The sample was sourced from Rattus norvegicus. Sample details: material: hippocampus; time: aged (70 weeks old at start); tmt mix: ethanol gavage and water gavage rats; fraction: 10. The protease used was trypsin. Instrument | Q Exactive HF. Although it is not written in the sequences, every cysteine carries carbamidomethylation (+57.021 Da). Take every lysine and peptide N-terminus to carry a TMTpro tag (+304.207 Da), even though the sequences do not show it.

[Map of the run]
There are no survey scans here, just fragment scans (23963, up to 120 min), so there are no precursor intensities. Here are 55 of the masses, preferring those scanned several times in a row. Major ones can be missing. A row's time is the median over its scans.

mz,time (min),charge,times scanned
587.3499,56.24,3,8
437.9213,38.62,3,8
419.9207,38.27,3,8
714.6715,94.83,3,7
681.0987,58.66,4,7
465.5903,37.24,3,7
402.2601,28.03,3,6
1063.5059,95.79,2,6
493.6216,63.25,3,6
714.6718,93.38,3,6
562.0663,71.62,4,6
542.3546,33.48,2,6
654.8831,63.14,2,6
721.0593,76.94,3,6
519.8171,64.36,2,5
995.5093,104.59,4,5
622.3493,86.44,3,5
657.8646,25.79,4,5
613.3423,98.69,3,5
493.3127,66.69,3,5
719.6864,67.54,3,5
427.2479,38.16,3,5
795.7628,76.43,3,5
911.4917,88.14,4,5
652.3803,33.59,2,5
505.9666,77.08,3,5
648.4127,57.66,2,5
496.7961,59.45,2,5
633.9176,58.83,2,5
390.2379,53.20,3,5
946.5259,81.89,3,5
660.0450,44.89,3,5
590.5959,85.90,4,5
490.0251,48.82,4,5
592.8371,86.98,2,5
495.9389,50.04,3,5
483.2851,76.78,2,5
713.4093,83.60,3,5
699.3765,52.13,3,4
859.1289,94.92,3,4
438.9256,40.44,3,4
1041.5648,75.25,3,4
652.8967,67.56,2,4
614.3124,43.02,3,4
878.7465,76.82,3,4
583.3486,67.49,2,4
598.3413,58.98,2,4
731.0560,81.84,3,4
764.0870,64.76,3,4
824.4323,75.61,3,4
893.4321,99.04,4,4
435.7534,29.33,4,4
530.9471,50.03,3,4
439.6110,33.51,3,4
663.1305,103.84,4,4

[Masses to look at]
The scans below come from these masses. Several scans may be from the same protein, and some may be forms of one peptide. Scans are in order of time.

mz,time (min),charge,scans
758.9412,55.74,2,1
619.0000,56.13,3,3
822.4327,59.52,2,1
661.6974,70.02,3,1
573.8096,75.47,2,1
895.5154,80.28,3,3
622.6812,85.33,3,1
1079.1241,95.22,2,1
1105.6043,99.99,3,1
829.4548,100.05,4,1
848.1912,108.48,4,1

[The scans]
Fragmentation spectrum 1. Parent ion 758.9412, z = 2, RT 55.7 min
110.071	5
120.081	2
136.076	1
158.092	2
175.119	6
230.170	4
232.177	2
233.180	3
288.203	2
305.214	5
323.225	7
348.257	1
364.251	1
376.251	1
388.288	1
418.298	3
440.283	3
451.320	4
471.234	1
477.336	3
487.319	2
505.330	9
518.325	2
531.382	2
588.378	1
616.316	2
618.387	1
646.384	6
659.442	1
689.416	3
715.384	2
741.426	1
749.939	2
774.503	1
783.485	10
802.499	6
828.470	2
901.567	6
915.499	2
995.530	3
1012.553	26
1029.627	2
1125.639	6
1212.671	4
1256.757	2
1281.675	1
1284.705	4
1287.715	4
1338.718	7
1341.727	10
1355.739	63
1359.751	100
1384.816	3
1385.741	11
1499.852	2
Annotated peaks: 1012.553 = y9 | 505.330 = b2 | 802.499 = b5 | 1125.639 = y10 | 901.567 = b6 | 175.119 = y1 | 305.214 = cleaved tag | 477.336 = a2 | 689.416 = b4 | 995.530 = y9-NH3 | 1029.627 = b7 | 749.939 = parent-H2O++ | 616.316 = y5 | 487.319 = b2-H2O | 715.384 = y6 | 158.092 = y1-NH3 | 915.499 = y8 | 828.470 = y7 | 364.251 = a1 | 774.503 = a5 | 471.234 = y4-NH3
Assignment: SLPSLVQQQGR, 99%

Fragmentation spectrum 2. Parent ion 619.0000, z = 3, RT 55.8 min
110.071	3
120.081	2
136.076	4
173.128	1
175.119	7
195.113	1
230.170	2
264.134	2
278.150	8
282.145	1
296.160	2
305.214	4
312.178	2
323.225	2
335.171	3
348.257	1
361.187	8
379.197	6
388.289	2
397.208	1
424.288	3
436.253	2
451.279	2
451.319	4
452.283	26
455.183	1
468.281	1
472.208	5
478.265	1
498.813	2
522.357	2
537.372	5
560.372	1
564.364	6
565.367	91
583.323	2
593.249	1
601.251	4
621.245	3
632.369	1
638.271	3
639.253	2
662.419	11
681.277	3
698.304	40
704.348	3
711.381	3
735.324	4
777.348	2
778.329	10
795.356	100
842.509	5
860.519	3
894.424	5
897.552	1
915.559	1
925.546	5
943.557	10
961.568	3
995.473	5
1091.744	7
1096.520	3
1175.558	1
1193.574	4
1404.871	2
Annotated peaks: 795.356 = y6 | 565.367 = b2 | 698.304 = y5 | 452.283 = b1 | 662.419 = b3 | 943.557 = b6-H2O | 778.329 = y6-NH3 | 278.150 = PPT-H2O internal | 175.119 = y1 | 537.372 = a2 | 842.509 = b5-H2O | 472.208 = y3 | 995.473 = y8 | 894.424 = y7 | 1193.574 = y10 | 601.251 = y4 | 305.214 = cleaved tag | 110.071 = H immonium | 961.568 = b6 | 621.245 = PPECH internal | 681.277 = y5-NH3 | 424.288 = a1 | 1096.520 = y9 | 860.519 = b5 | 120.081 = F immonium | 777.348 = y6-H2O | 312.178 = y2 | 296.160 = PPT internal | 455.183 = y3-NH3 | 195.113 = PP internal | 397.208 = PPTT internal | 1175.558 = y10-H2O
Assignment: FLPPTTVPPECHR, 99%

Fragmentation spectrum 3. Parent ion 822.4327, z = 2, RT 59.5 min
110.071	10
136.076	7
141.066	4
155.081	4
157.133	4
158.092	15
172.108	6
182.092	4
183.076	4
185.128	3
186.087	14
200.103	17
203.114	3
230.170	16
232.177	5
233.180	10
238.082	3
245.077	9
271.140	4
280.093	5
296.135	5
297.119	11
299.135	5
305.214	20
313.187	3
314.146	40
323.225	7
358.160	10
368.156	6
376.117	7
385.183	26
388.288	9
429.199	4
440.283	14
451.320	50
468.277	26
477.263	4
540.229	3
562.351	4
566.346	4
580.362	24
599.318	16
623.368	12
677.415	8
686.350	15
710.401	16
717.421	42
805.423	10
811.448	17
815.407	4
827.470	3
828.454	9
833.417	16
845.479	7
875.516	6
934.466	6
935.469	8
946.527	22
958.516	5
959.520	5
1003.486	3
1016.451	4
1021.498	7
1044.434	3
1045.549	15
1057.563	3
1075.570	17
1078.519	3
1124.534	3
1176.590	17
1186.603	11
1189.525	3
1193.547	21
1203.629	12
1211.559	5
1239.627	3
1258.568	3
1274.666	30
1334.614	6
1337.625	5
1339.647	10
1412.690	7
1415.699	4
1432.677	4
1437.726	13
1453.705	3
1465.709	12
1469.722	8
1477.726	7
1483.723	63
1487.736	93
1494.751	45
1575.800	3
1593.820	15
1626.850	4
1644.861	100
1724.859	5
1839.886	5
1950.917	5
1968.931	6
Annotated peaks: 451.320 = y1 | 468.277 = b1 | 1193.547 = b8 | 305.214 = cleaved tag | 811.448 = y5 | 1176.590 = y8 | 599.318 = b2 | 710.401 = y4 | 833.417 = b4 | 1045.549 = y7 | 686.350 = b3 | 440.283 = a1 | 623.368 = y3 | 805.423 = a4 | 1021.498 = b6 | 136.076 = Y immonium | 934.466 = b5 | 959.520 = y6 13C | 958.516 = y6 | 566.346 = y2 | 815.407 = b4-H2O | 1003.486 = b6-H2O | 1078.519 = b7
Assignment: YMSFTSGDK, 99%

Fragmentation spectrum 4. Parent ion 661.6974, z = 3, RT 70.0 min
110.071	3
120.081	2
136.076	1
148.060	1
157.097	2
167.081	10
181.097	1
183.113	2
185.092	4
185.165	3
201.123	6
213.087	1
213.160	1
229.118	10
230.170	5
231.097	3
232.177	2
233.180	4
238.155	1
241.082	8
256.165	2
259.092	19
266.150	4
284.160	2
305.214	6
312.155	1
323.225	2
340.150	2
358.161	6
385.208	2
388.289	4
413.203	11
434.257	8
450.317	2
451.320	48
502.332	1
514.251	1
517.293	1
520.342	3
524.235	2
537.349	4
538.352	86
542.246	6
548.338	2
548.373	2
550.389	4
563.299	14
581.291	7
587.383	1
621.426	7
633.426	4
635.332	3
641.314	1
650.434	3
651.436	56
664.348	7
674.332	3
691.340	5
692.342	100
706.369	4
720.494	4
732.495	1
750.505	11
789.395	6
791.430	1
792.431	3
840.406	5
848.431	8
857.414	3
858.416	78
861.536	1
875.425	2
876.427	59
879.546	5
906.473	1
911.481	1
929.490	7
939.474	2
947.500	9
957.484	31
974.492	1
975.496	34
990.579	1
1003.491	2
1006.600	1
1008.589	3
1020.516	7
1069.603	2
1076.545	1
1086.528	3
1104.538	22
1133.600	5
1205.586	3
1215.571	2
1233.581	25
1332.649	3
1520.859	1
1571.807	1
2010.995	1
Annotated peaks: 692.342 = b3 | 538.352 = y2 | 858.416 = b5-H2O | 876.427 = b5 | 651.436 = y3 | 451.320 = y1 | 975.496 = b6 | 957.484 = b6-H2O | 1233.581 = b8 | 1104.538 = b7 | 259.092 = EE internal | 563.299 = b2 | 750.505 = y4 | 413.203 = EPSV internal | 229.118 = VE internal | 167.081 = PS-H2O internal | 947.500 = a6 | 434.257 = b1 | 241.082 = EE-H2O internal | 848.431 = a5 | 664.348 = a3 | 542.246 = PSVEE internal | 305.214 = cleaved tag | 201.123 = LS internal | 358.161 = VEE internal | 789.395 = b4 | 879.546 = y5 | 266.150 = PSV-H2O internal | 633.426 = y3-H2O | 185.092 = PS internal | 1086.528 = b7-H2O | 1008.589 = y6 | 231.097 = EE-CO internal | 674.332 = b3-H2O | 520.342 = y2-H2O | 185.165 = VL-CO internal | 1332.649 = b9 | 1205.586 = a8 | 183.113 = LS-H2O internal | 284.160 = PSV internal | 1215.571 = b8-H2O | 157.097 = PS-CO internal | 340.150 = VEE-H2O internal | 861.536 = y5-H2O | 732.495 = y4-H2O | 213.160 = VL internal | 1076.545 = a7 | 641.314 = PSVEEV internal | 990.579 = y6-H2O
Assignment: EEEPSVEEVLSK, 99%

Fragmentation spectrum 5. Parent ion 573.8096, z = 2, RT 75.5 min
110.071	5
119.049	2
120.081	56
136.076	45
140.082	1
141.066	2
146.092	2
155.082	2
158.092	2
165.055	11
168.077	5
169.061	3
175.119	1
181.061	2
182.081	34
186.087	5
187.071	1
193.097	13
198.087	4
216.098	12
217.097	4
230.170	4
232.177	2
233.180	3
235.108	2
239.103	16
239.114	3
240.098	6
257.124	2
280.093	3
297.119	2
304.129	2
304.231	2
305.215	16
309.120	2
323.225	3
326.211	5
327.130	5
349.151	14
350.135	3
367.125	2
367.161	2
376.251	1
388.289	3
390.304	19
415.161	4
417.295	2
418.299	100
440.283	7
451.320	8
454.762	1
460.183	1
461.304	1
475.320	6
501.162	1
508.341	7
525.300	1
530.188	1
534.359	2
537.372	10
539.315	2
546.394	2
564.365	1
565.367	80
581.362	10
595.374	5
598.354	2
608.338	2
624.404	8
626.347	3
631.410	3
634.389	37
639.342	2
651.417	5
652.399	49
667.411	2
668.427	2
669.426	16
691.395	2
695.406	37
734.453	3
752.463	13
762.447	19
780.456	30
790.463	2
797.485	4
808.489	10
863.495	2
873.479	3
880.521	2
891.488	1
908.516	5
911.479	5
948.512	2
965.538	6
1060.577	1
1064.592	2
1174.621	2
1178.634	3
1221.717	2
Annotated peaks: 418.299 = b1 | 565.367 = b2 | 120.081 = F immonium | 652.399 = b3 | 136.076 = Y immonium | 634.389 = b3-H2O | 182.081 = y1 | 780.456 = b4 | 390.304 = a1 | 762.447 = b4-H2O | 239.103 = y2 | 305.215 = cleaved tag | 349.151 = y3-H2O | 752.463 = a4 | 216.098 = SQ internal | 537.372 = a2 | 624.404 = a3 | 965.538 = b6 | 908.516 = b5 | 186.087 = QG internal | 198.087 = SQ-H2O internal | 217.097 = FS-H2O internal | 350.135 = y3-NH3 | 158.092 = QG-CO internal | 367.161 = y3 | 880.521 = a5 | 948.512 = b6-NH3 | 257.124 = QQ internal | 235.108 = FS internal | 891.488 = b5-NH3
Assignment: LFSQQGY, 98%

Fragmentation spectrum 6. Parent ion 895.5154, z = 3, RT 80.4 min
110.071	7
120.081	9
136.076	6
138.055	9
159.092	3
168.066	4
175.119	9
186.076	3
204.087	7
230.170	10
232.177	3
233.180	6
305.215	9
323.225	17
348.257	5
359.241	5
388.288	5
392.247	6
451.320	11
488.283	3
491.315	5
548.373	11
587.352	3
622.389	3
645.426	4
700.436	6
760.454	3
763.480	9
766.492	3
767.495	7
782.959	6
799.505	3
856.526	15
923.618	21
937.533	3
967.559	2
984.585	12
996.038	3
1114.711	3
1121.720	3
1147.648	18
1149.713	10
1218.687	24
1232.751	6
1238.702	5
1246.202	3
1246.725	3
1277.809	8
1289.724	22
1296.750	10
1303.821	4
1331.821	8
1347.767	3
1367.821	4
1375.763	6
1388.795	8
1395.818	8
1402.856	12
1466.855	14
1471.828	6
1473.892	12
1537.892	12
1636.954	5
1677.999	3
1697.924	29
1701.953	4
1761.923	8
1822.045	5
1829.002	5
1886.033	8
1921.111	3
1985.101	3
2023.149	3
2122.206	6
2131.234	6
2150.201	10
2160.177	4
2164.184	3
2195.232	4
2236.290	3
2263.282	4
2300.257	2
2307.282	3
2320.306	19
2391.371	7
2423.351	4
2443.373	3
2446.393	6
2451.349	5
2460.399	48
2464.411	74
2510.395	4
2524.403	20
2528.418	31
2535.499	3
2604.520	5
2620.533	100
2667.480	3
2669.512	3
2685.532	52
Annotated peaks: 1697.924 = y16-CH4SO | 1218.687 = y11 | 1289.724 = y12 | 923.618 = b3 | 1147.648 = y10 | 856.526 = y8 | 1466.855 = b8 | 984.585 = y9 | 1473.892 = b9-CH4SO | 1402.856 = b8-CH4SO | 1537.892 = b9 | 1296.750 = b6 | 1149.713 = b5 | 305.215 = cleaved tag | 175.119 = y1 | 1388.795 = y13 | 1761.923 = y16 | 1331.821 = b7-CH4SO | 1395.818 = b7 | 1886.033 = b12 | 136.076 = Y immonium | 1232.751 = b6-CH4SO | 700.436 = y6 | 1471.828 = y14-CH4SO | 392.247 = b1 | 491.315 = b2 | 1636.954 = b10-CH4SO | 1822.045 = b12-CH4SO | 1829.002 = b11 | 359.241 = y3 | 1367.821 = a7 | 1985.101 = b13 | 488.283 = y4 | 1921.111 = b13-CH4SO | 1121.720 = a5 | 799.505 = y7 | 587.352 = y5 | 967.559 = y9-NH3
Assignment: SVKPEM(+15.99)VAAYQGVLVELAR, 99%

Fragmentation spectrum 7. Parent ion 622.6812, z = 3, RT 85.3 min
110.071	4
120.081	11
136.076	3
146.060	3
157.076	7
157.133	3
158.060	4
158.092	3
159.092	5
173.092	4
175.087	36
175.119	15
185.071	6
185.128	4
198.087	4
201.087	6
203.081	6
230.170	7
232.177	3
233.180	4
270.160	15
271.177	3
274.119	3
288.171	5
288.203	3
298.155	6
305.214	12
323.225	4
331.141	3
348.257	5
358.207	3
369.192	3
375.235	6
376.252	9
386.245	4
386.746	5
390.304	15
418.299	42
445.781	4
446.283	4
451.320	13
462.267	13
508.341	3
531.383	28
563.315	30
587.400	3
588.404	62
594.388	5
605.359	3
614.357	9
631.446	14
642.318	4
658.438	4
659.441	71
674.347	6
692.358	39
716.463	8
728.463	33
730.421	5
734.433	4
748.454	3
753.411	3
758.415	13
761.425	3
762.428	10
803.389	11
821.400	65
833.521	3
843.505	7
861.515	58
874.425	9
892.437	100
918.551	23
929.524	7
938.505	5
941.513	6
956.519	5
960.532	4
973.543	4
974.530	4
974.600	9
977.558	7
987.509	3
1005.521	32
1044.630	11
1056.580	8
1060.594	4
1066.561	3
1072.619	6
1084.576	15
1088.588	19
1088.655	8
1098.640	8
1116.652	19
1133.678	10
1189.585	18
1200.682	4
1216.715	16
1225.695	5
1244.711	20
Annotated peaks: 892.437 = y8 | 659.441 = b4 | 821.400 = y7 | 588.404 = b3 | 861.515 = b5 | 418.299 = b1 | 692.358 = y6 | 1005.521 = y9 | 563.315 = y5 | 531.383 = b2 | 1189.585 = y10-H2O | 175.119 = y1 | 390.304 = a1 | 631.446 = a4 | 462.267 = y4 | 305.214 = cleaved tag | 803.389 = y7-H2O | 874.425 = y8-H2O | 974.600 = b6 | 843.505 = b5-H2O | 674.347 = y6-H2O | 201.087 = AE internal | 375.235 = y3 | 159.092 = W immonium | 173.092 = AE-CO internal | 185.128 = LA internal | 288.203 = y2 | 274.119 = AW(+15.99) internal | 271.177 = y2-NH3 | 157.133 = LA-CO internal | 158.092 = y1-NH3 | 987.509 = y9-H2O | 331.141 = GAW(+15.99) internal | 358.207 = y3-NH3 | 833.521 = a5
Assignment: ILGAW(+15.99)LAEETSSLR, 90%

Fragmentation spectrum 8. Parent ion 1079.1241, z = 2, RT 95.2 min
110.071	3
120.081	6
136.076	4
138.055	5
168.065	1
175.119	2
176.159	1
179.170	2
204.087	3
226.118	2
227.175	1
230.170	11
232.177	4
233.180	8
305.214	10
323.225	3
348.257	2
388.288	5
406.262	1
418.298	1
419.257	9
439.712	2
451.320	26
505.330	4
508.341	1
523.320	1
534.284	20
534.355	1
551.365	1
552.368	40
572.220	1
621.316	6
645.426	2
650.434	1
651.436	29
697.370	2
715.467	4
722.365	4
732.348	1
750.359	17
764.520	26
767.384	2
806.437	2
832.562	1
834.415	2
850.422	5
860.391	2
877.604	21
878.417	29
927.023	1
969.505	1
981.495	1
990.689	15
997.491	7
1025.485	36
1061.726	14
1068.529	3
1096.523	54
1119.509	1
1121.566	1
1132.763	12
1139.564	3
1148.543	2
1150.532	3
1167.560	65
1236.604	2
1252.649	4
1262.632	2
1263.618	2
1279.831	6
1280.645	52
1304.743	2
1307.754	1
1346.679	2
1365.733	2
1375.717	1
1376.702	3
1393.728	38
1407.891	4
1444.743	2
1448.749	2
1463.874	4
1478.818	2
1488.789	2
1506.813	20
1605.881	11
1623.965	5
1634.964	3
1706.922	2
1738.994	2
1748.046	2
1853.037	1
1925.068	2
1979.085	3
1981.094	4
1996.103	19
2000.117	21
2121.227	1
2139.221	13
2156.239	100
Annotated peaks: 1167.560 = b8 | 1096.523 = b7 | 1280.645 = b9 | 552.368 = y2 | 1393.728 = b10 | 1025.485 = b6 | 878.417 = b5 | 651.436 = y3 | 764.520 = y4 | 451.320 = y1 | 877.604 = y5 | 534.284 = b2 | 1506.813 = b11 | 750.359 = b4 | 990.689 = y6 | 1061.726 = y7 | 1132.763 = y8 | 1605.881 = b12 | 305.214 = cleaved tag | 419.257 = b1 | 997.491 = a6 | 120.081 = F immonium | 621.316 = b3 | 1279.831 = y9 | 850.422 = a5 | 1623.965 = y12 | 1252.649 = a9 | 1407.891 = y10 | 722.365 = a4 | 1150.532 = b8-NH3 | 1068.529 = a7 | 1139.564 = a8 | 1376.702 = b10-NH3 | 1488.789 = b11-H2O | 1706.922 = b13 | 1365.733 = a10 | 1263.618 = b9-NH3 | 1262.632 = b9-H2O | 1478.818 = a11 | 1738.994 = y13 | 1375.717 = b10-H2O | 534.355 = y2-H2O | 732.348 = b4-H2O | 227.175 = LL internal
Assignment: NDSEQFAALLLVTK, 99%

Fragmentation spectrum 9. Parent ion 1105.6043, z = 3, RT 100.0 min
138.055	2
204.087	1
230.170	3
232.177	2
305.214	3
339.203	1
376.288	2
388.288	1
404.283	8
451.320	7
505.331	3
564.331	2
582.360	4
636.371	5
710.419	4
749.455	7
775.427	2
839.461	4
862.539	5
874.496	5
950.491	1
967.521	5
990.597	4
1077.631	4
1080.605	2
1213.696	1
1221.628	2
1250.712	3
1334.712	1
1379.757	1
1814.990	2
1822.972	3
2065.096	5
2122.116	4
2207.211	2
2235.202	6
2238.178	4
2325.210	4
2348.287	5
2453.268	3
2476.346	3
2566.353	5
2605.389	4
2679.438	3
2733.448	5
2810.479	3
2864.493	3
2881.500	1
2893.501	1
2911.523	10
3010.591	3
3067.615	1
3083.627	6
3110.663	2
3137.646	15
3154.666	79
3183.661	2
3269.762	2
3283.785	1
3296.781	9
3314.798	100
Annotated peaks: 3314.798 = parent | 2911.523 = y22 | 404.283 = b1 | 451.320 = y1 | 749.455 = b4 | 2235.202 = b17 | 967.521 = y5 | 636.371 = b3 | 2348.287 = b18 | 862.539 = b5 | 2065.096 = b15 | 2566.353 = y19 | 2733.448 = b21 | 582.360 = y2 | 2605.389 = b20 | 2325.210 = y17 | 2238.178 = y16 | 990.597 = b6 | 1077.631 = b7 | 2122.116 = b16 | 710.419 = y3 | 839.461 = y4 | 305.214 = cleaved tag | 1250.712 = y8 | 2476.346 = b19 | 505.331 = b2 | 2679.438 = y20 | 1822.972 = b13 | 2810.479 = y21 | 2453.268 = y18 | 2864.493 = b22 | 1080.605 = y6 | 376.288 = a1 | 2207.211 = a17 | 950.491 = y5-NH3 | 1379.757 = y9 | 2893.501 = y22-H2O
Assignment: VTMILQSPSFREELEGLIQEQMK, 99%

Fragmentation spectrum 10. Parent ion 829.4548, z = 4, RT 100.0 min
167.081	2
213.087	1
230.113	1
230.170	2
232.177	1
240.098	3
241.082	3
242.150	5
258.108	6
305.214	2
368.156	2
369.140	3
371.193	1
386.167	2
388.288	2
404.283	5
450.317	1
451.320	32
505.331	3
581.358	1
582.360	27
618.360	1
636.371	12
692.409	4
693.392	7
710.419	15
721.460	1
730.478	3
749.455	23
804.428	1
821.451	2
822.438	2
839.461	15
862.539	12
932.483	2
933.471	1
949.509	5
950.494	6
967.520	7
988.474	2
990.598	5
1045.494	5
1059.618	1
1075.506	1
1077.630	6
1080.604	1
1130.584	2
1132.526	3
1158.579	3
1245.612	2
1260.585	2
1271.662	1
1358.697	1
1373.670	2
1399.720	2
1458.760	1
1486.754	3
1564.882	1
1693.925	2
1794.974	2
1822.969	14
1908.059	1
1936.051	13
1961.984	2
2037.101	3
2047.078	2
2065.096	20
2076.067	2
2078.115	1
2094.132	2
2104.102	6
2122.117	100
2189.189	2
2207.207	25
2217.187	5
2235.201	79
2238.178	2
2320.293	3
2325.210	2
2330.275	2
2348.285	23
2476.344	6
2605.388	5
Same neutral mass as scan 9, in a different charge state and at about the same time. Shared peaks include that scan's y1, y2, y3, y4, y5, y6, y16 and y17.
Annotated peaks: 2122.117 = b16 | 2235.201 = b17 | 451.320 = y1 | 582.360 = y2 | 2207.207 = a17 | 749.455 = b4 | 2348.285 = b18 | 2065.096 = b15 | 710.419 = y3 | 839.461 = y4 | 1822.969 = b13 | 1936.051 = b14 | 636.371 = b3 | 862.539 = b5 | 967.520 = y5 | 693.392 = y3-NH3 | 1077.630 = b7 | 2104.102 = b16-H2O | 2476.344 = b19 | 950.494 = y5-NH3 | 258.108 = QE internal | 949.509 = y5-H2O | 242.150 = LQ internal | 404.283 = b1 | 990.598 = b6 | 2605.388 = b20 | 2217.187 = b17-H2O | 692.409 = y3-H2O | 240.098 = QE-H2O internal | 2320.293 = a18 | 2037.101 = a15 | 505.331 = b2 | 305.214 = cleaved tag | 2094.132 = a16 | 821.451 = y4-H2O | 2047.078 = b15-H2O | 386.167 = QEQ internal | 1693.925 = b12 | 368.156 = QEQ-H2O internal | 2238.178 = y16 | 2330.275 = b18-H2O | 1794.974 = a13 | 2325.210 = y17 | 822.438 = y4-NH3 | 1564.882 = b11 | 1908.059 = a14 | 230.113 = QE-CO internal | 1059.618 = b7-H2O | 721.460 = a4 | 618.360 = b3-H2O | 1080.604 = y6 | 371.193 = IQE internal
Assignment: VTMILQSPSFREELEGLIQEQMK, 99%

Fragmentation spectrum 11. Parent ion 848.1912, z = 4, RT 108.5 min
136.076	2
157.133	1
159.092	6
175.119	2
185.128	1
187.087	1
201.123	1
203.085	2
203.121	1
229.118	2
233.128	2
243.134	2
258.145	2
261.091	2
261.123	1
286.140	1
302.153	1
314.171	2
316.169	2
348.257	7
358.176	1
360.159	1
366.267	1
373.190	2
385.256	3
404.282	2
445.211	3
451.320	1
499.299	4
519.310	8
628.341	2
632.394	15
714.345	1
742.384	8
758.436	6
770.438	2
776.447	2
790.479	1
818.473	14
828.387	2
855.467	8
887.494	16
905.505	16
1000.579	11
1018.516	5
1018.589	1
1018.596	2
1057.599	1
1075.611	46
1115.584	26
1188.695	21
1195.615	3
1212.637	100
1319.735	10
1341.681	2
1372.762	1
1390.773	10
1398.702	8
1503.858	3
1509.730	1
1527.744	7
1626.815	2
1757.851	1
Annotated peaks: 1212.637 = y10 | 1075.611 = b7 | 1115.584 = y9 | 1188.695 = b8 | 887.494 = b5-H2O | 905.505 = b5 | 632.394 = b3 | 818.473 = b4 | 1000.579 = b6-H2O | 1319.735 = b9 | 1390.773 = b10 | 519.310 = b2 | 1398.702 = y12 | 855.467 = y7 | 742.384 = y6 | 1527.744 = y13 | 159.092 = W immonium | 499.299 = y4 | 1195.615 = y10-NH3 | 385.256 = y3 | 445.211 = MAIE internal | 1503.858 = b11 | 243.134 = IE internal | 1626.815 = y14 | 175.119 = y1 | 233.128 = PY-CO internal | 314.171 = AIE internal | 628.341 = y5 | 1341.681 = y11 | 136.076 = Y immonium | 404.282 = b1 | 261.091 = EM internal | 258.145 = SLG internal | 373.190 = GIMA internal | 229.118 = DI internal | 316.169 = IMA internal | 203.085 = MA internal | 261.123 = PY internal | 1057.599 = b7-H2O | 1509.730 = y13-H2O | 358.176 = PPY internal | 201.123 = SL internal | 1018.589 = b6 | 1757.851 = y15 | 157.133 = AI-CO internal | 286.140 = VEG internal | 714.345 = PPYLNE internal | 1372.762 = b10-H2O | 790.479 = a4 | 360.159 = EMV internal | 185.128 = AI internal | 302.153 = GIM internal
Assignment: VDIWSLGIMAIEMVEGEPPYLNENPLR, 99%

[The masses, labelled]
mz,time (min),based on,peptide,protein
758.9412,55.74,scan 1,SLPSLVQQQGR,Ncdn
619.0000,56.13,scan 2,FLPPTTVPPECHR,Ncdn
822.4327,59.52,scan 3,YMSFTSGDK,Pak3
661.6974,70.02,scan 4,EEEPSVEEVLSK,a variant or close relative of Add2
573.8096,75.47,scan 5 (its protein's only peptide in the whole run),LFSQQGY,Fgf12 (rests on one peptide)
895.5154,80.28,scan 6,SVKPEM(+15.99)VAAYQGVLVELAR,Ncdn
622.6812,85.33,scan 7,ILGAW(+15.99)LAEETSSLR,Ncdn
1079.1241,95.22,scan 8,NDSEQFAALLLVTK,Ncdn
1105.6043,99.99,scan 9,VTMILQSPSFREELEGLIQEQMK,Add2
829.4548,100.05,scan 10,VTMILQSPSFREELEGLIQEQMK,Add2
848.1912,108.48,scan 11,VDIWSLGIMAIEMVEGEPPYLNENPLR,Pak3 (or a close relative)

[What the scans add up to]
- Scans 1, 2, 6, 7 and 8: 5 peptides of Neurochondrin (Ncdn, O35095). These scans cover residues 48-61, 247-259, 398-411, 552-562 and 678-696 of its 729 residues.
- Scans 3 and 11: 2 peptides of Serine/threonine-protein kinase PAK 3 (Pak3, Q62829). These scans cover residues 137-145 and 443-469 of its 544 residues. 1 of the peptides could also come from a close relative.
- Scans 4, 9 and 10: 2 peptides of Beta-adducin (Add2, Q05764) or of its close relatives.